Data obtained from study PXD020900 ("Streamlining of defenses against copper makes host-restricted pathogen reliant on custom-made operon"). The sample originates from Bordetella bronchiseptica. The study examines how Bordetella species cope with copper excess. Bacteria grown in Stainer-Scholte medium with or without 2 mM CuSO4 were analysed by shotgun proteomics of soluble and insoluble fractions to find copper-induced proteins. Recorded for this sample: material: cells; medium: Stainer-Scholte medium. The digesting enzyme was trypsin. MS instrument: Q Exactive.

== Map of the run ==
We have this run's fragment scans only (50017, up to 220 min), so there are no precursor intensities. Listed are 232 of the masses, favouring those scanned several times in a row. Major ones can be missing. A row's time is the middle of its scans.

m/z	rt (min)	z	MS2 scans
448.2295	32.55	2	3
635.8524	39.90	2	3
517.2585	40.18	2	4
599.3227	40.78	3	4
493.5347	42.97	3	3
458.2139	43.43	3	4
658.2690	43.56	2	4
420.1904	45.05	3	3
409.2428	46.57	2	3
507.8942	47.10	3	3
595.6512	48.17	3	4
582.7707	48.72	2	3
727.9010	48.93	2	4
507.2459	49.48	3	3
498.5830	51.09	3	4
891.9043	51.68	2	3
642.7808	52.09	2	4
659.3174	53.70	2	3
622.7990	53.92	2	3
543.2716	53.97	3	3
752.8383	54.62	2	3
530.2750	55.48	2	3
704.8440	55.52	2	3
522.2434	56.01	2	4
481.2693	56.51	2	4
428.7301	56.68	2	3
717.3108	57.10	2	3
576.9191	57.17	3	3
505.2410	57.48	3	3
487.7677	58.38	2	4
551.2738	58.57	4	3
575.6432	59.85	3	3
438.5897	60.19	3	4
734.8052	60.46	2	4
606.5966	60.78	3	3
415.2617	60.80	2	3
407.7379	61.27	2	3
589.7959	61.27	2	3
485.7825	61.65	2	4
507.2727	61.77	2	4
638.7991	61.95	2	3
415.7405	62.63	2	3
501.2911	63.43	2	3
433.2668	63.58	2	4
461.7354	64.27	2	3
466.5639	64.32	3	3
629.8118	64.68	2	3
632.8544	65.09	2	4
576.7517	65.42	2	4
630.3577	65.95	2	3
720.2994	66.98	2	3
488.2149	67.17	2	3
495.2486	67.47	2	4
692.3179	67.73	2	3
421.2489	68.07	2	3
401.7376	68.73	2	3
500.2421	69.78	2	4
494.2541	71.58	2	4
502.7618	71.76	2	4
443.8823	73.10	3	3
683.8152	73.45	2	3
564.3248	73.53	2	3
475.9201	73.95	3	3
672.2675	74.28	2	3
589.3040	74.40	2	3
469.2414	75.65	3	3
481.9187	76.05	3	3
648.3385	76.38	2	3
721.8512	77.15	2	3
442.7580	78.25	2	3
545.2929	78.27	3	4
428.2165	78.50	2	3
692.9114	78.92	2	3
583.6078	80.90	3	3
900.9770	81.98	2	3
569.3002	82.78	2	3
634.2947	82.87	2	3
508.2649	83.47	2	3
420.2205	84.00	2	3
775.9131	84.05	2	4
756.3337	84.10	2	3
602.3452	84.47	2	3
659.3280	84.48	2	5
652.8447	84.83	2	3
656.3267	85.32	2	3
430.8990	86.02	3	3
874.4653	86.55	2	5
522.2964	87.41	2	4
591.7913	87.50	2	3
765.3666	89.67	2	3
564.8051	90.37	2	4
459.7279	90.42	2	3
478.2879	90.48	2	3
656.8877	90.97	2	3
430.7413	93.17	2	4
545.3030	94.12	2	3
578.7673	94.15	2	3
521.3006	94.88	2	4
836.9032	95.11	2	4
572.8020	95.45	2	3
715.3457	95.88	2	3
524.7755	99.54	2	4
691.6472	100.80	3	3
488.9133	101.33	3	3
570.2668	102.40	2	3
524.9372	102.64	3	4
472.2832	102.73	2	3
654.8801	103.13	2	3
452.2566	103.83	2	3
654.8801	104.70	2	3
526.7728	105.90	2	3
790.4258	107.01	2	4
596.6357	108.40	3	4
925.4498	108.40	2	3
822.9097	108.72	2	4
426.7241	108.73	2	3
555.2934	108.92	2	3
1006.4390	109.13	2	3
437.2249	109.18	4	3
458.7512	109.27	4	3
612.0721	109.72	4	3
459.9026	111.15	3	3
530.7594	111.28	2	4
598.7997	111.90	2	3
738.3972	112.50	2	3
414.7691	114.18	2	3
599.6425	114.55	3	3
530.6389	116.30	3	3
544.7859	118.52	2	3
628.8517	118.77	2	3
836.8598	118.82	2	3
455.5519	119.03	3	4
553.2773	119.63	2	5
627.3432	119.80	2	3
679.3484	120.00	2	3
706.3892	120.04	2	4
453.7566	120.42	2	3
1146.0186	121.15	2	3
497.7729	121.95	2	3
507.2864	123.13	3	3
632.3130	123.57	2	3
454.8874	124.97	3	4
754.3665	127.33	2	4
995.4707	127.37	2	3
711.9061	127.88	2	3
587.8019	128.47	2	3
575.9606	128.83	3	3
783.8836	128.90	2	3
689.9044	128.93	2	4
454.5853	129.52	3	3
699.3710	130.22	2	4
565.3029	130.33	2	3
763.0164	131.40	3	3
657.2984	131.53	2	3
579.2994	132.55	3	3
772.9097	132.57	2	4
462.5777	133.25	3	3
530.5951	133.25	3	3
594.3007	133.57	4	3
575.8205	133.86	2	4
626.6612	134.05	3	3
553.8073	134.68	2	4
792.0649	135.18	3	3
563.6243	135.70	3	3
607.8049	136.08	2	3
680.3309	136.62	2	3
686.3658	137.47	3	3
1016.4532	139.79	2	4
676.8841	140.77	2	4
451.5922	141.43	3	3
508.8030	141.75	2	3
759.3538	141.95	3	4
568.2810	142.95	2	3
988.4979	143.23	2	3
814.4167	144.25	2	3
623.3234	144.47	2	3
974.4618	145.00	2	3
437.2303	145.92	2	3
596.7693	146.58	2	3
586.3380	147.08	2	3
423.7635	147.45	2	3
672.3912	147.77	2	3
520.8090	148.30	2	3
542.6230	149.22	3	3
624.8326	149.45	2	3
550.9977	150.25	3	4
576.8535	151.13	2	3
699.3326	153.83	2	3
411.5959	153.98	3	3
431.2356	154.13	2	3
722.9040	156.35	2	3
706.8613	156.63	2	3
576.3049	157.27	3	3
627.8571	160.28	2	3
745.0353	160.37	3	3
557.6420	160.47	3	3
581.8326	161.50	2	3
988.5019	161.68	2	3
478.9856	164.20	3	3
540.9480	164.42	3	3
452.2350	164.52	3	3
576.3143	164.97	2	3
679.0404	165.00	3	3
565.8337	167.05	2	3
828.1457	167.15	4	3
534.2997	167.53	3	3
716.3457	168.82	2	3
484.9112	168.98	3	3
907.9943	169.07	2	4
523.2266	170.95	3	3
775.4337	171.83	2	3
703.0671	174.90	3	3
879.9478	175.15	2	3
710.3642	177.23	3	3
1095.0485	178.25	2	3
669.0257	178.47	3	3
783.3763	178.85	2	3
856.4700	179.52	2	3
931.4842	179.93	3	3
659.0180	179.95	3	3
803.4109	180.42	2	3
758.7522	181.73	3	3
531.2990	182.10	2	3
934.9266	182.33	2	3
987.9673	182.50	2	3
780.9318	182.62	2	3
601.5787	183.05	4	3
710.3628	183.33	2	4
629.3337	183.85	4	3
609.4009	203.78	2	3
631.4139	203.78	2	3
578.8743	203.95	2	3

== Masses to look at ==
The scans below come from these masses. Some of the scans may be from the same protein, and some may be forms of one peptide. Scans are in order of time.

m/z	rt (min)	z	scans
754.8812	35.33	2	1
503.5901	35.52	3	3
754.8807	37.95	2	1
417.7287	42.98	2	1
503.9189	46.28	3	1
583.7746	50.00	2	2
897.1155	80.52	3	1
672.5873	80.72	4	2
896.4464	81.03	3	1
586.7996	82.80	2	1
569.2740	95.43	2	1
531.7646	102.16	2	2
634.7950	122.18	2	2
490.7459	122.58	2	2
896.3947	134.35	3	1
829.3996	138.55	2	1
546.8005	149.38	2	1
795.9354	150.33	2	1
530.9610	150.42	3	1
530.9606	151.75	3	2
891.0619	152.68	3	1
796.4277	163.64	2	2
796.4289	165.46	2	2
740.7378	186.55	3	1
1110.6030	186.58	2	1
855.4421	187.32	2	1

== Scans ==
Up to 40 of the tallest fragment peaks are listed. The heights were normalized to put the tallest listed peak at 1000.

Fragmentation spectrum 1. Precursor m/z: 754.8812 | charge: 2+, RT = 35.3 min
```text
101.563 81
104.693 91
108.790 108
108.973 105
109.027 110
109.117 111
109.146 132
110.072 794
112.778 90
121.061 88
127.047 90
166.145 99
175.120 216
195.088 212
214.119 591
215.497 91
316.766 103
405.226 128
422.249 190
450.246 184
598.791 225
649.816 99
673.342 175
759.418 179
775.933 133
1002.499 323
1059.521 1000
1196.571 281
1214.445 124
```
Suggested sequence: VNVHGGGETGQAGAVR
Posterior probability: 90%
Not ruled out: none
Marked peaks:
175.120  y1
759.418  y8
1002.499  y11
1059.521  y12
1196.571  y13
598.791  y13++
214.119  b2
450.246  b4
422.249  a4
195.088  internal HG
110.072  Imm-H

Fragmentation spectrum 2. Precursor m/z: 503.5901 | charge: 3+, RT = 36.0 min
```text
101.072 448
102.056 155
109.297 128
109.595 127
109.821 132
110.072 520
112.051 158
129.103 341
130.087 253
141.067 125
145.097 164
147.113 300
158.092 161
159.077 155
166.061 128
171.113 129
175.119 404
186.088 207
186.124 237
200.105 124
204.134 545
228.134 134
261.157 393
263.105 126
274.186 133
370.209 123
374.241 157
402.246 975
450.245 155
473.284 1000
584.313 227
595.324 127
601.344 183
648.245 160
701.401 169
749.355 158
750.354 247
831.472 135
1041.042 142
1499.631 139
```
Suggested sequence: VNVHGGGETGQAGAVR
Posterior probability: 90%
Not ruled out: none
Marked peaks:
175.119  y1
274.186  y2
402.246  y4
473.284  y5
601.344  y6
450.245  b4
750.354  b8
158.092  y1-NH3
584.313  y6-NH3
186.124  a2
141.067  internal TG-H2O
159.077  internal TG
171.113  internal AV
186.088  internal GQ
200.105  internal QA
228.134  internal GAV
101.072  Imm-Q
102.056  Imm-E
110.072  Imm-H

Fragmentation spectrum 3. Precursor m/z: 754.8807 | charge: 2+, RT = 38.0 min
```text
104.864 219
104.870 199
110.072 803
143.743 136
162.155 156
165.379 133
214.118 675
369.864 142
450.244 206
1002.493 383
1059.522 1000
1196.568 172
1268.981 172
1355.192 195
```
The same precursor as scan 1, but 3 min later. Shared peaks include that scan's b2, b4, y11, y12 and y13.
Suggested sequence: VNVHGGGETGQAGAVR
Posterior probability: 90%
Not ruled out: none
Marked peaks:
1002.493  y11
1059.522  y12
1196.568  y13
214.118  b2
450.244  b4
110.072  Imm-H

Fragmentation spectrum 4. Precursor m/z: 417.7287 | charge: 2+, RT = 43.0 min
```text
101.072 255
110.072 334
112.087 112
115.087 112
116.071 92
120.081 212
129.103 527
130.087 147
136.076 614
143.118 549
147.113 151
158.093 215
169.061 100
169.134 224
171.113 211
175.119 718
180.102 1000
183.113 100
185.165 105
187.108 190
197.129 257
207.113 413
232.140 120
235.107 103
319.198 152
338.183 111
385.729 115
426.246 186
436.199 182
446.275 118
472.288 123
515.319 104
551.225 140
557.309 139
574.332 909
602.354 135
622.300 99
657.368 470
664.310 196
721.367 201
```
Suggested sequence: LM[+15.9949]QTLGR
Posterior probability: 80%
Not ruled out: LM[+15.9949]SQALR 10%
Another sequence also explains some of the peaks.
Marked peaks (best match):
175.119  y1
232.140  y2
446.275  y4
574.332  y5
721.367  y6
158.093  y1-NH3
557.309  y5-NH3
657.368  y6-CH4SO
197.129  b2-CH4SO
385.729  parent-CH4SO++
101.072  Imm-Q
112.087  Imm-R-NH3

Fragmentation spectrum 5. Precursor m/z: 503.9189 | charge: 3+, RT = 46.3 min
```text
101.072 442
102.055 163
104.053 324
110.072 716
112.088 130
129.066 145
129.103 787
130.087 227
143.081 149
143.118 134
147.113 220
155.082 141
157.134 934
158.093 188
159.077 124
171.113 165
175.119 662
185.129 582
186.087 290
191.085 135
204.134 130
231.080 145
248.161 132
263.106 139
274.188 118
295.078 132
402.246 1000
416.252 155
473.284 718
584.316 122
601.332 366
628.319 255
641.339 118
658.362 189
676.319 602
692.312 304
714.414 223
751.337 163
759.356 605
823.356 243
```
Against scan 2, this peptide measures about 0.99 Da heavier. Recurring here: scan 2's y1, y2, y4 and y5. Shifted by that mass: scan 2's b8 to 751.337.
Suggested sequence: VN[+0.9840]VHGGGETGQAGAVR
Posterior probability: 85%
Not ruled out: none
Marked peaks:
175.119  y1
274.188  y2
402.246  y4
473.284  y5
658.362  y7
751.337  b8
158.093  y1-NH3
584.316  y6-NH3
641.339  y7-NH3
101.072  Imm-Q
102.055  Imm-E
110.072  Imm-H
112.088  Imm-R-NH3

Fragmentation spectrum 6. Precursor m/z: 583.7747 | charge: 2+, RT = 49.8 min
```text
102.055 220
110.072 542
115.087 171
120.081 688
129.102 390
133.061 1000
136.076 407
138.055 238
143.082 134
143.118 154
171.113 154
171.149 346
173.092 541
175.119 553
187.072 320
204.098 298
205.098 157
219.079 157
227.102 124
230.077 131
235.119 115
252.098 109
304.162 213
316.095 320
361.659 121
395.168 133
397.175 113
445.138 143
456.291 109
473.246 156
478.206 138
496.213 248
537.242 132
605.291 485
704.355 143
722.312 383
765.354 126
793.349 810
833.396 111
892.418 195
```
Suggested sequence: HGAETPEAVAAN
Posterior probability: 99%
Not ruled out: none
Marked peaks:
133.061  y1
204.098  y2
395.168  b4
496.213  b5
722.312  b7
361.659  b7++
793.349  b8
397.175  b8++
892.418  b9
187.072  y2-NH3
478.206  b5-H2O
765.354  a8
102.055  Imm-E
110.072  Imm-H

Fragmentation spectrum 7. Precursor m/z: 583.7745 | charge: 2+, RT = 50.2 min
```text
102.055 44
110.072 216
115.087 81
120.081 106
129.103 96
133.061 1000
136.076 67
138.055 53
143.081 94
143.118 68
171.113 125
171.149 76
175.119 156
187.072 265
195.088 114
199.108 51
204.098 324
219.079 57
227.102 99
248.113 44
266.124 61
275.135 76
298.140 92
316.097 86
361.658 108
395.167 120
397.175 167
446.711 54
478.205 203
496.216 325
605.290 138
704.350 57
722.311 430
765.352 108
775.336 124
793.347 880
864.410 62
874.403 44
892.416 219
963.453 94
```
Same precursor as scan 6. The peaks in common include that scan's b5, b7, b7++, b8, b8++, b9, y1 and y2.
Suggested sequence: HGAETPEAVAAN
Posterior probability: 99%
Not ruled out: none
Marked peaks:
133.061  y1
204.098  y2
275.135  y3
195.088  b2
266.124  b3
395.167  b4
496.216  b5
722.311  b7
361.658  b7++
793.347  b8
397.175  b8++
892.416  b9
446.711  b9++
963.453  b10
187.072  y2-NH3
248.113  b3-H2O
478.205  b5-H2O
775.336  b8-H2O
874.403  b9-H2O
765.352  a8
115.087  internal AA-CO
143.081  internal AA
143.118  internal AV-CO
171.113  internal AV
199.108  internal TP
227.102  internal PE
298.140  internal PEA
102.055  Imm-E
110.072  Imm-H

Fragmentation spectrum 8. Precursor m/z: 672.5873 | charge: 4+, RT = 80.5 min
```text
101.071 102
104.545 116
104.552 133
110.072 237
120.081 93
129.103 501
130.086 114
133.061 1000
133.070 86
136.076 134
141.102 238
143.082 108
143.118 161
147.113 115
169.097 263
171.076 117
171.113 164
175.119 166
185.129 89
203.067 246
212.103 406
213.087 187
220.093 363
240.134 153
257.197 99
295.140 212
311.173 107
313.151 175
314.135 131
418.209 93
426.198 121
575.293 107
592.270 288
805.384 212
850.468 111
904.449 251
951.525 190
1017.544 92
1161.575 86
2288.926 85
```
Suggested sequence: KKPAPAAADTPDTPGTVHTPTTPNTSN
Posterior probability: 60%
Not ruled out: none
Marked peaks:
133.061  y1
220.093  y2
257.197  b2
129.103  b2++
951.525  b10
203.067  y2-NH3
240.134  internal APA
295.140  internal TPN-H2O
311.173  internal APAA
313.151  internal TPN
314.135  internal DTP
426.198  internal PAAAD
110.072  Imm-H

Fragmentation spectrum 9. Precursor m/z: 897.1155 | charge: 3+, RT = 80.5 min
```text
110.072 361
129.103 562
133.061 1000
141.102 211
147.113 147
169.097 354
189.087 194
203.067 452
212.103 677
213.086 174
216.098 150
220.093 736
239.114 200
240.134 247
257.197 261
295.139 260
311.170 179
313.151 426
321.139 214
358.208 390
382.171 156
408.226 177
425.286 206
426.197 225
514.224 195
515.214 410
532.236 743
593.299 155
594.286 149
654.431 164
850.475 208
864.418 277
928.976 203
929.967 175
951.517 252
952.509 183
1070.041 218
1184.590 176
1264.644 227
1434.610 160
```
Suggested sequence: KKPAPAAADTPDTPGTVHTPTTPNTSN with an M+2 precursor
Posterior probability: 90%
Not ruled out: none
Marked peaks:
133.061  y1
220.093  y2
321.139  y3
532.236  y5
257.197  b2
129.103  b2++
425.286  b4
850.475  b9
951.517  b10
1264.644  b13
928.976  b19++
203.067  y2-NH3
514.224  y5-H2O
515.214  y5-NH3
1070.041  b22-NH3++
141.102  internal PA-CO
169.097  internal PA
189.087  internal TS
212.103  internal PN
213.086  internal PD
216.098  internal NT
239.114  internal HT
240.134  internal APA
295.139  internal TPN-H2O
311.170  internal APAA
313.151  internal TPN
408.226  internal PAPAA
426.197  internal PAAAD
593.299  internal PGTVHT
110.072  Imm-H

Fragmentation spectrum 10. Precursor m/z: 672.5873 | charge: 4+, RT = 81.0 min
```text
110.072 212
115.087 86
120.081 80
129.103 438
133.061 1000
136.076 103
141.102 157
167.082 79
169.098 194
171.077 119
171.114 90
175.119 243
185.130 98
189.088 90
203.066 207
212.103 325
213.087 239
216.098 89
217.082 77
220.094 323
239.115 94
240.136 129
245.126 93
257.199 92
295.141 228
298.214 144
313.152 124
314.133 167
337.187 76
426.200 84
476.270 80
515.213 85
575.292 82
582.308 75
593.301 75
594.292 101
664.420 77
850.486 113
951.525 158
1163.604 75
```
Suggested sequence: KKPAPAAADTPDTPGTVHTPTTPNTSN
Posterior probability: 90%
Not ruled out: none
Marked peaks:
133.061  y1
220.094  y2
257.199  b2
129.103  b2++
664.420  b7
850.486  b9
951.525  b10
476.270  b10++
1163.604  b12
582.308  b12++
203.066  y2-NH3
515.213  y5-NH3
141.102  internal PA-CO
169.098  internal PA
171.077  internal TS-H2O
189.088  internal TS
212.103  internal PN
213.087  internal PD
216.098  internal NT
217.082  internal DT
239.115  internal HT
240.136  internal APA
295.141  internal TPN-H2O
313.152  internal TPN
337.187  internal PAPA
426.200  internal PAAAD
110.072  Imm-H

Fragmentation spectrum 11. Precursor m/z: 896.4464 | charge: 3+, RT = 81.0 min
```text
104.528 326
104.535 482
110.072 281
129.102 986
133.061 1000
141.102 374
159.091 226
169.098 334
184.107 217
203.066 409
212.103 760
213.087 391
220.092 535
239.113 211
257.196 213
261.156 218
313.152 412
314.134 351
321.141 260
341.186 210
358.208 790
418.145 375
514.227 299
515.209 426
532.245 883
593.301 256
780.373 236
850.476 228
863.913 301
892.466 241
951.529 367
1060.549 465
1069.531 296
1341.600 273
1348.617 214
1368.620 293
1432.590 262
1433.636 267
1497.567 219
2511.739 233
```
The same neutral mass as scan 10, in a different charge state and at about the same time. The peaks in common include that scan's b2, b2++, b9, b10, y1 and y2.
Suggested sequence: KKPAPAAADTPDTPGTVHTPTTPNTSN
Posterior probability: 90%
Not ruled out: none
Marked peaks:
133.061  y1
220.092  y2
321.141  y3
532.245  y5
257.196  b2
129.102  b2++
850.476  b9
951.529  b10
203.066  y2-NH3
514.227  y5-H2O
515.209  y5-NH3
1069.531  b22-H2O++
141.102  internal PA-CO
169.098  internal PA
184.107  internal PN-CO
212.103  internal PN
213.087  internal PD
239.113  internal HT
313.152  internal TPN
314.134  internal DTP
593.301  internal PGTVHT
110.072  Imm-H

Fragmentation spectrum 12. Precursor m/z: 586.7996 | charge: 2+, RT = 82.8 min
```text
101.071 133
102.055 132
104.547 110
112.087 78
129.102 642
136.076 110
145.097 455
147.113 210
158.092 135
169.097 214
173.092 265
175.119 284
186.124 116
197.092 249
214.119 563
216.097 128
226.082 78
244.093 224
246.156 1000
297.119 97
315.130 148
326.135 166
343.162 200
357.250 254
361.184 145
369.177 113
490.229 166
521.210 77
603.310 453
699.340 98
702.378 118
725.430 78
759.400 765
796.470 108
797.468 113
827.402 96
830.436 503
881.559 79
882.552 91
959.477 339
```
Suggested sequence: VNEAGVIEDAR
Posterior probability: 99%
Not ruled out: none
Marked peaks:
175.119  y1
246.156  y2
361.184  y3
490.229  y4
603.310  y5
702.378  y6
759.400  y7
830.436  y8
959.477  y9
214.119  b2
343.162  b3
158.092  y1-NH3
197.092  b2-NH3
326.135  b3-NH3
186.124  a2
216.097  internal NE-CO
226.082  internal NE-H2O
244.093  internal NE
297.119  internal NEA-H2O
315.130  internal NEA
102.055  Imm-E
112.087  Imm-R-NH3

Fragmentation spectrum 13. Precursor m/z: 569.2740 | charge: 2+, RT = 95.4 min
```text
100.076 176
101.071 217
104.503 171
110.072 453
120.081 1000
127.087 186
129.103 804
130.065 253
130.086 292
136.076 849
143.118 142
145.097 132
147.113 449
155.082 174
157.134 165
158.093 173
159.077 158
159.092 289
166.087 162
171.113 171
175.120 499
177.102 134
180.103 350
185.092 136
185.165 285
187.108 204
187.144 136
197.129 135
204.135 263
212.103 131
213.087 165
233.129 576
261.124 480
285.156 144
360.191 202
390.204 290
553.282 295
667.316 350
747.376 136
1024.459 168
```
Suggested sequence: IGNWNYGTGR
Posterior probability: 99%
Not ruled out: none
Marked peaks:
175.120  y1
667.316  y6
1024.459  y9
171.113  b2
285.156  b3
158.093  y1-NH3
143.118  a2
136.076  Imm-Y
159.092  Imm-W

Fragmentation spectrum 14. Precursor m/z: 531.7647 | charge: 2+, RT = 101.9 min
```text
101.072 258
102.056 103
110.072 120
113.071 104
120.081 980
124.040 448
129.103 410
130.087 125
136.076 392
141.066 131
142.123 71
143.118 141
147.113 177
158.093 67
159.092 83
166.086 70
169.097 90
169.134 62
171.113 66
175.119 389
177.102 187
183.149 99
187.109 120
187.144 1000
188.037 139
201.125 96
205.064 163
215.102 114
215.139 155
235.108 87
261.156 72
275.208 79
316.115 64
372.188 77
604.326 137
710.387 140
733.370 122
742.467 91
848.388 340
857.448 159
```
Suggested sequence: TLDEAMNIR
Posterior probability: 99%
Not ruled out: none
Marked peaks:
175.119  y1
604.326  y5
733.370  y6
848.388  y7
215.139  b2
158.093  y1-NH3
187.144  a2
316.115  internal DEA
102.056  Imm-E

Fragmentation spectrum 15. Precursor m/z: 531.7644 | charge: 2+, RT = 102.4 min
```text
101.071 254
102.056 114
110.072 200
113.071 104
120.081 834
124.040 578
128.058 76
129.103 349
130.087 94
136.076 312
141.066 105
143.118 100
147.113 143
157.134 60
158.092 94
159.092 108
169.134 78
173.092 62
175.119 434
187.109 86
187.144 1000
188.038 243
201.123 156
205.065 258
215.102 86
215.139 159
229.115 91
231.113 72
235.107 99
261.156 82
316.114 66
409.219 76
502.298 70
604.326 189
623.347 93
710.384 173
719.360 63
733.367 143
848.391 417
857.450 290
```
The same precursor as scan 14. Recurring here: scan 14's b2, y1, y5, y6 and y7.
Suggested sequence: TLDEAMNIR
Posterior probability: 99%
Not ruled out: none
Marked peaks:
175.119  y1
604.326  y5
733.367  y6
848.391  y7
215.139  b2
158.092  y1-NH3
187.144  a2
316.114  internal DEA
102.056  Imm-E

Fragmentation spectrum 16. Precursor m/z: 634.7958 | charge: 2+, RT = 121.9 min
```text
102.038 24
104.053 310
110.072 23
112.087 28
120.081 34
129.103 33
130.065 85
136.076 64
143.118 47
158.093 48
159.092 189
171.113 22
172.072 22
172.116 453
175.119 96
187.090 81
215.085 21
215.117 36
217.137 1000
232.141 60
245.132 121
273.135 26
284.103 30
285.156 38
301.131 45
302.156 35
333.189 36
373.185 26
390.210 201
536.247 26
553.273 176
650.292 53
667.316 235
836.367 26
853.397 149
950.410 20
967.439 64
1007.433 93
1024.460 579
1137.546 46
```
Against scan 13, this peptide measures about 131.04 Da heavier. Shared peaks include that scan's y1, y6 and y9. Shifted by that mass: that scan's b2 to 302.156 (b3 here).
Suggested sequence: MIGNWNYGTGR
Posterior probability: 99%
Not ruled out: none
Marked peaks:
175.119  y1
232.141  y2
333.189  y3
390.210  y4
553.273  y5
667.316  y6
853.397  y7
967.439  y8
1024.460  y9
1137.546  y10
245.132  b2
302.156  b3
158.093  y1-NH3
373.185  y4-NH3
536.247  y5-NH3
650.292  y6-NH3
836.367  y7-NH3
950.410  y8-NH3
1007.433  y9-NH3
217.137  a2
143.118  internal IG-CO
171.113  internal IG
172.072  internal GN
273.135  internal NW-CO
285.156  internal IGN
301.131  internal NW
104.053  Imm-M
112.087  Imm-R-NH3
136.076  Imm-Y
159.092  Imm-W

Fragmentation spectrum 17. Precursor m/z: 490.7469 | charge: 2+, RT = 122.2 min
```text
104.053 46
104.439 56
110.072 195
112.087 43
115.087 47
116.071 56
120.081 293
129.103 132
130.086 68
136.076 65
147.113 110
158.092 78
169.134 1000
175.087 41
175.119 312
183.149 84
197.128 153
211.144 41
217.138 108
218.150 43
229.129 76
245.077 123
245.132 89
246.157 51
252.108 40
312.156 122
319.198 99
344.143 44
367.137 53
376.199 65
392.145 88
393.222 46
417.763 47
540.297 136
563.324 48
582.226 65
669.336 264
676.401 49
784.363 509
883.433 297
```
Suggested sequence: PVDEFFAR
Posterior probability: 99%
Not ruled out: none
Marked peaks:
175.119  y1
246.157  y2
393.222  y3
540.297  y4
669.336  y5
784.363  y6
883.433  y7
197.128  b2
312.156  b3
158.092  y1-NH3
229.129  y2-NH3
376.199  y3-NH3
169.134  a2
245.077  internal DE
344.143  internal VDE
392.145  internal DEF
112.087  Imm-R-NH3
120.081  Imm-F

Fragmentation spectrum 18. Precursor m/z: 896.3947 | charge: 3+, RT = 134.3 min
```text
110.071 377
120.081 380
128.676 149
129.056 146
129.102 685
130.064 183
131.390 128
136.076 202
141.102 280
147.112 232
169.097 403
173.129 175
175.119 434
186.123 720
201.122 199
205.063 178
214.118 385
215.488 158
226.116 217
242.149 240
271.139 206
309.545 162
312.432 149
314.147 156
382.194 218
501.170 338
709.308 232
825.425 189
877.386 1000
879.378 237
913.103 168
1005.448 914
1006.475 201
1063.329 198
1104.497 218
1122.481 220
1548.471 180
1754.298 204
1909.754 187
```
Suggested sequence: NVGSFDKGDDSVGTGM[+15.9949]VGAPAC[+57.0215]GDVMK
Posterior probability: 90%
Not ruled out: none
Marked peaks:
147.112  y1
709.308  y6
877.386  y8
1005.448  y10
214.118  b2
271.139  b3
1122.481  b11
129.102  y1-H2O
186.123  a2
141.102  internal AP-CO
169.097  internal AP
205.063  internal GM[+15.9949]
226.116  internal GAP
120.081  Imm-F

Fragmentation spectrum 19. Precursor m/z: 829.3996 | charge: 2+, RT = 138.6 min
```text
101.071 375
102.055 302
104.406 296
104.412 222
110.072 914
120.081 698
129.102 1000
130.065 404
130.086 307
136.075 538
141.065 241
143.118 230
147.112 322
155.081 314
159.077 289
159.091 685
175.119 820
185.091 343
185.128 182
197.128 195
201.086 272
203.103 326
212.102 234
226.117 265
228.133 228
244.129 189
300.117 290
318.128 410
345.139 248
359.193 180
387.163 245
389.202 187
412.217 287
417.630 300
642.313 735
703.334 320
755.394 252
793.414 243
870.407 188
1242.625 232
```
Suggested sequence: unassigned

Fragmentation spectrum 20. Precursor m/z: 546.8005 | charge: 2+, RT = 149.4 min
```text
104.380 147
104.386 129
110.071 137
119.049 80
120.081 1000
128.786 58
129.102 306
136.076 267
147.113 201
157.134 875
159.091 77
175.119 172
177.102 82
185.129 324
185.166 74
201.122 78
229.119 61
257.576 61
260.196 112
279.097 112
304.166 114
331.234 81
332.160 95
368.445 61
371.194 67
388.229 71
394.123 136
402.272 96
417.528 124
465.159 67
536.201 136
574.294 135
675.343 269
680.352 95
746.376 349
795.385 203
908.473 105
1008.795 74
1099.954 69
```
Suggested sequence: ALIDYDAALK
Posterior probability: 99%
Not ruled out: none
Marked peaks:
147.113  y1
260.196  y2
331.234  y3
402.272  y4
795.385  y7
908.473  y8
185.129  b2
129.102  y1-H2O
157.134  a2
371.194  internal DAAL
394.123  internal DYD
465.159  internal DYDA
136.076  Imm-Y

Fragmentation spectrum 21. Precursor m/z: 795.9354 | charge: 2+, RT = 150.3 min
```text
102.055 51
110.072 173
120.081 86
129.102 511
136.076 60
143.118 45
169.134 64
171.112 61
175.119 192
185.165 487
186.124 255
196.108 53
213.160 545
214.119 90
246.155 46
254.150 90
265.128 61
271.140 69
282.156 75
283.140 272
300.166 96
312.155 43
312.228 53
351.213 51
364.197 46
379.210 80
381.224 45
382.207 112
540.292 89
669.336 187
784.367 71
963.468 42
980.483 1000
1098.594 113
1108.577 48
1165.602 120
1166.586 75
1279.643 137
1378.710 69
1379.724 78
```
Compared with scan 17, the neutral mass is about 610.38 Da heavier. Recurring here: that scan's y1, y2, y4, y5 and y6.
Suggested sequence: IVVNGKPVDEFFAR
Posterior probability: 99%
Not ruled out: none
Marked peaks:
175.119  y1
246.155  y2
540.292  y4
669.336  y5
784.367  y6
980.483  y8
1108.577  y9
1165.602  y10
1279.643  y11
1378.710  y12
213.160  b2
312.228  b3
185.165  a2
186.124  internal GK
214.119  internal VN
271.140  internal VNG
300.166  internal NGK
312.155  internal PVD
102.055  Imm-E
120.081  Imm-F
1379.724  y12 M+1

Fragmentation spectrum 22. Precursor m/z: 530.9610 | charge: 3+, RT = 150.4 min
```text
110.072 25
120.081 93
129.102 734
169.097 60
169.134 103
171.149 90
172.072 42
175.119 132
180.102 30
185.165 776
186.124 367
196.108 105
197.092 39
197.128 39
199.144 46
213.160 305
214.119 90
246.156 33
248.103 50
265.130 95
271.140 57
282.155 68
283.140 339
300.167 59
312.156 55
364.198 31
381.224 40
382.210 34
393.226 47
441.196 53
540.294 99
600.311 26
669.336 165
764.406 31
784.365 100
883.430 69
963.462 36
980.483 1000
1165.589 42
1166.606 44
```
The same neutral mass as scan 21, at another charge and at about the same time. Shared peaks include that scan's b2, y1, y2, y4, y5, y6, y8 and y10.
Suggested sequence: IVVNGKPVDEFFAR
Posterior probability: 99%
Not ruled out: none
Marked peaks:
175.119  y1
246.156  y2
393.226  y3
540.294  y4
669.336  y5
784.365  y6
883.430  y7
980.483  y8
1165.589  y10
213.160  b2
963.462  y8-NH3
185.165  a2
169.134  internal PV-CO
171.149  internal VV-CO
172.072  internal NG
186.124  internal GK
197.128  internal PV
199.144  internal VV
214.119  internal VN
271.140  internal VNG
300.167  internal NGK
312.156  internal PVD
441.196  internal PVDE
120.081  Imm-F

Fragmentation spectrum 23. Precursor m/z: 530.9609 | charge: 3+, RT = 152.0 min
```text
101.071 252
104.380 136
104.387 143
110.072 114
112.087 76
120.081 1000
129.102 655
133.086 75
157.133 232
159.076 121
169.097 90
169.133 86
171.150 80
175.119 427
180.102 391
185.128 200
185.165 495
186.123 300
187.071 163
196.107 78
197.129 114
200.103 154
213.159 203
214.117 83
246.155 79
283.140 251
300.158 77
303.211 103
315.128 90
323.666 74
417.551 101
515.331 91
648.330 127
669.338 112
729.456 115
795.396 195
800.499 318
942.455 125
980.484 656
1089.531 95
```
The same precursor as scan 22, but 2 min later. The peaks in common include scan 22's b2, y1, y2, y5 and y8.
Suggested sequence: IVVNGKPVDEFFAR
Posterior probability: 90%
Not ruled out: none
Marked peaks:
175.119  y1
246.155  y2
669.338  y5
980.484  y8
213.159  b2
185.165  a2
112.087  Imm-R-NH3
120.081  Imm-F
Probably co-isolated: LADAQFFFETDRK/3 at m/z 529.93, with b2 185.128, b3 300.158, y2 303.211, y5 648.330, y6 795.396, y8 1089.531

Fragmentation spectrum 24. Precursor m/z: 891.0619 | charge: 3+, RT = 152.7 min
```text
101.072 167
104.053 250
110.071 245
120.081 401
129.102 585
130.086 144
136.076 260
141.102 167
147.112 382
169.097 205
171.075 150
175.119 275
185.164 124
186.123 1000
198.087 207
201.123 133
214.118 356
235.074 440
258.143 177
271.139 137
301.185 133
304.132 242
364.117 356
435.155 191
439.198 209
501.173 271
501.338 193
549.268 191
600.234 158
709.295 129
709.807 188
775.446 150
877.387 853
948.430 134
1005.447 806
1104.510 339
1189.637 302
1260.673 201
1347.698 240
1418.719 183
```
Compared with scan 18, this peptide measures about 16.00 Da lighter. The peaks in common include scan 18's b2, b3, y1, y6, y8 and y10.
Suggested sequence: NVGSFDKGDDSVGTGMVGAPAC[+57.0215]GDVMK
Posterior probability: 90%
Not ruled out: none
Marked peaks:
147.112  y1
549.268  y5
709.295  y6
877.387  y8
439.198  y8++
948.430  y9
1005.447  y10
1104.510  y11
214.118  b2
271.139  b3
129.102  y1-H2O
130.086  y1-NH3
709.807  b15-H2O++
186.123  a2
141.102  internal AP-CO
169.097  internal AP
258.143  internal VGT
501.173  internal PAC[+57.0215]GD
104.053  Imm-M
120.081  Imm-F

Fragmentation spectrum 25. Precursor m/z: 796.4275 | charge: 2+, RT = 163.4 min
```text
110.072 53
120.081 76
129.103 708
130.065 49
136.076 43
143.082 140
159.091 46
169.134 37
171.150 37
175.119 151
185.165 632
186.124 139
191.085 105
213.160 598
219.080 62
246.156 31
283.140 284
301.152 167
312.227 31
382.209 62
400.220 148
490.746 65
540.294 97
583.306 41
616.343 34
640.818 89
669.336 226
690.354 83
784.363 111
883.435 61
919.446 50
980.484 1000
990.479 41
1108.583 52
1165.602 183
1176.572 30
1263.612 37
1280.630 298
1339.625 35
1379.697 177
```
Relative to scan 22, this peptide measures about 0.98 Da heavier. Recurring here: that scan's y1, y2, y4, y5, y6, y7, y8 and y10.
Suggested sequence: IVVN[+0.9840]GKPVDEFFAR
Posterior probability: 99%
Not ruled out: none
Marked peaks:
175.119  y1
246.156  y2
540.294  y4
669.336  y5
784.363  y6
883.435  y7
980.484  y8
490.746  y8++
1108.583  y9
1165.602  y10
583.306  y10++
1280.630  y11
640.818  y11++
1379.697  y12
690.354  y12++
213.160  b2
312.227  b3
1263.612  y11-NH3
185.165  a2
186.124  internal GK
301.152  internal N[+0.9840]GK
400.220  internal VN[+0.9840]GK
120.081  Imm-F

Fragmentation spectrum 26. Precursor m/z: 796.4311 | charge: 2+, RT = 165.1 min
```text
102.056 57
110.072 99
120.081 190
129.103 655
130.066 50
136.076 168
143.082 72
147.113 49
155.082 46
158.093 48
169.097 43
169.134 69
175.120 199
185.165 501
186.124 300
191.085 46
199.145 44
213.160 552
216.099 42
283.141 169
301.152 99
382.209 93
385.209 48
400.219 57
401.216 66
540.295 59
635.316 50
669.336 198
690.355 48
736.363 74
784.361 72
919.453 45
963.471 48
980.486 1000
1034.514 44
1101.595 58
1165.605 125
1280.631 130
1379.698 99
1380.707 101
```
Same precursor as scan 25, but 2 min later. The peaks in common include scan 25's y4, y5, y6, y8, y10, y11, y12 and y12++.
Suggested sequence: IVVN[+0.9840]GKPVDEFFAR
Posterior probability: 99%
Not ruled out: none
Marked peaks:
175.120  y1
540.295  y4
669.336  y5
784.361  y6
980.486  y8
1165.605  y10
1280.631  y11
1379.698  y12
690.355  y12++
213.160  b2
158.093  y1-NH3
185.165  a2
186.124  internal GK
199.145  internal VV
301.152  internal N[+0.9840]GK
400.219  internal VN[+0.9840]GK
102.056  Imm-E
120.081  Imm-F
1380.707  y12 M+1

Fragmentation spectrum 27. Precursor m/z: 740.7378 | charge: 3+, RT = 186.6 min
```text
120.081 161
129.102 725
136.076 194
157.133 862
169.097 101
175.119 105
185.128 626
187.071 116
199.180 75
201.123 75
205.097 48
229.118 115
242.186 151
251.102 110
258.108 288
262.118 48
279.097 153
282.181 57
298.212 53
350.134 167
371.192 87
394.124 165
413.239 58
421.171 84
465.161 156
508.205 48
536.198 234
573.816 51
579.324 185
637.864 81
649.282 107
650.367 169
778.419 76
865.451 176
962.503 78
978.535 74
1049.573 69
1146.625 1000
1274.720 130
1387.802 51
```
Against scan 20, this peptide measures about 1127.61 Da heavier. The peaks in common include scan 20's b2. Shifted by that mass: scan 20's y1 to 1274.720 (y12 here), y2 to 1387.802 (y13 here).
Suggested sequence: ALIDYDAALKPALSQAGFVTR
Posterior probability: 99%
Not ruled out: none
Marked peaks:
175.119  y1
579.324  y5
650.367  y6
778.419  y7
865.451  y8
978.535  y9
1049.573  y10
1146.625  y11
573.816  y11++
1274.720  y12
637.864  y12++
1387.802  y13
185.128  b2
298.212  b3
413.239  b4
157.133  a2
169.097  internal PA
187.071  internal DA
201.123  internal LS
205.097  internal GF
229.118  internal ID
242.186  internal LK
251.102  internal DY-CO
258.108  internal DAA
279.097  internal DY
282.181  internal PAL
350.134  internal YDA
371.192  internal DAAL
394.124  internal DYD
421.171  internal YDAA
465.161  internal DYDA
120.081  Imm-F
136.076  Imm-Y

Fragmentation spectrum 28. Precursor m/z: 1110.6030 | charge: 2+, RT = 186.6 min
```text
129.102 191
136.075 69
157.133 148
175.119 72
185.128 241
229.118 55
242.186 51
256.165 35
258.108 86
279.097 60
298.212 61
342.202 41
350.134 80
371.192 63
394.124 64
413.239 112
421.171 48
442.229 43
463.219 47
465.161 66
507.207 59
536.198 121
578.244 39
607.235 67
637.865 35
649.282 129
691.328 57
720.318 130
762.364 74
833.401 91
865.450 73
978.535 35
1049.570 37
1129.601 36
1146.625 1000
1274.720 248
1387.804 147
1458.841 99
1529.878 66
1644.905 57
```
The same neutral mass as scan 27, in a different charge state and at about the same time. The peaks in common include that scan's y1, y8, y9, y10, y11, y12, y12++ and y13.
Suggested sequence: ALIDYDAALKPALSQAGFVTR
Posterior probability: 99%
Not ruled out: none
Marked peaks:
175.119  y1
865.450  y8
978.535  y9
1049.570  y10
1146.625  y11
1274.720  y12
637.865  y12++
1387.804  y13
1458.841  y14
1529.878  y15
1644.905  y16
185.128  b2
298.212  b3
413.239  b4
691.328  b6
762.364  b7
833.401  b8
1129.601  y11-NH3
157.133  a2
229.118  internal ID
242.186  internal LK
256.165  internal AAL
258.108  internal DAA
279.097  internal DY
342.202  internal LID
350.134  internal YDA
371.192  internal DAAL
394.124  internal DYD
421.171  internal YDAA
465.161  internal DYDA
507.207  internal IDYD
136.075  Imm-Y

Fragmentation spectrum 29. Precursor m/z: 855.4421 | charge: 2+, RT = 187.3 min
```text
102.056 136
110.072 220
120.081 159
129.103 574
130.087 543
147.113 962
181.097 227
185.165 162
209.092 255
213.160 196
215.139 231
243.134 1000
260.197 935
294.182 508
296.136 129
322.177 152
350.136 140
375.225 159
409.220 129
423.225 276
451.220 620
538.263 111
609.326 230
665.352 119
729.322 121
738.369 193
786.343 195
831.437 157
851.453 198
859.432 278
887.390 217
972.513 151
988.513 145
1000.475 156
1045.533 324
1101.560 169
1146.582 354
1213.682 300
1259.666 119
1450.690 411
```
Suggested sequence: [-17.0265]-QPLELTGHLESFDIK
Posterior probability: 99%
Not ruled out: none
Marked peaks:
147.113  y1
260.197  y2
375.225  y3
609.326  y5
738.369  y6
851.453  y7
988.513  y8
1045.533  y9
1146.582  y10
1259.666  y11
209.092  b2
322.177  b3
451.220  b4
665.352  b6
859.432  b8
972.513  b9
1101.560  b10
1450.690  b13
129.103  y1-H2O
130.087  y1-NH3
181.097  a2
294.182  a3
423.225  a4
831.437  a8
215.139  internal LT
243.134  internal LE
296.136  internal TGH
350.136  internal SFD
409.220  internal LTGH
102.056  Imm-E
110.072  Imm-H
120.081  Imm-F

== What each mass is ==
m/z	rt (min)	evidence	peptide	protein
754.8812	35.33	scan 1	VNVHGGGETGQAGAVR	rpsI
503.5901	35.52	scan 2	VNVHGGGETGQAGAVR	rpsI
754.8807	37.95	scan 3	VNVHGGGETGQAGAVR	rpsI
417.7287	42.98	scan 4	LM[+15.9949]QTLGR (uncertain)	Transposase and inactivated derivatives (A0A0H3M0H0), if the peptide is right
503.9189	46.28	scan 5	VN[+0.9840]VHGGGETGQAGAVR	rpsI
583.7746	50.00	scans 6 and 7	HGAETPEAVAAN	iscU
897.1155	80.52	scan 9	KKPAPAAADTPDTPGTVHTPTTPNTSN with an M+2 precursor	Transposase and inactivated derivatives (A0A0H3M0H0)
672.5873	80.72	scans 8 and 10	KKPAPAAADTPDTPGTVHTPTTPNTSN	Transposase and inactivated derivatives (A0A0H3M0H0)
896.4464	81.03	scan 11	KKPAPAAADTPDTPGTVHTPTTPNTSN	Transposase and inactivated derivatives (A0A0H3M0H0)
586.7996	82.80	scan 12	VNEAGVIEDAR	iscU
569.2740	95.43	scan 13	IGNWNYGTGR	rpsI
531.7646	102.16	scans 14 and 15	TLDEAMNIR	iscU
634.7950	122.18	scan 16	MIGNWNYGTGR	rpsI
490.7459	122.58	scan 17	PVDEFFAR	rpsI
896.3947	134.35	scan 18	NVGSFDKGDDSVGTGM[+15.9949]VGAPAC[+57.0215]GDVMK	iscU
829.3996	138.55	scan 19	unknown	-
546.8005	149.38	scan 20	ALIDYDAALK	rpsI
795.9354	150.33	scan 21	IVVNGKPVDEFFAR	rpsI
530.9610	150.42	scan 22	IVVNGKPVDEFFAR	rpsI
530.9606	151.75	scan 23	IVVNGKPVDEFFAR	rpsI
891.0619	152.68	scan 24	NVGSFDKGDDSVGTGMVGAPAC[+57.0215]GDVMK	iscU
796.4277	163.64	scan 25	IVVN[+0.9840]GKPVDEFFAR	rpsI
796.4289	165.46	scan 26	IVVN[+0.9840]GKPVDEFFAR	rpsI
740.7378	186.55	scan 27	ALIDYDAALKPALSQAGFVTR	rpsI
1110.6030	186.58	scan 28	ALIDYDAALKPALSQAGFVTR	rpsI
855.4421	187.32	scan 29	[-17.0265]-QPLELTGHLESFDIK	rpsI

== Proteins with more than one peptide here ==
- Scans 1, 2, 3, 5, 13, 16, 17, 20, 21, 22, 23, 25, 26, 27, 28 and 29: 8 peptides of Small ribosomal subunit protein uS9 (rpsI, Q7WFC4). These scans cover residues 1-11, 28-41, 50-80 and 86-106 of its 130 residues.
- Scans 6, 7, 12, 14, 15, 18 and 24: 4 peptides of Iron-sulfur cluster assembly scaffold protein IscU (iscU, A0ABR4R9N3). These scans cover residues 16-42, 47-57, 81-89 and 125-136 of its 136 residues.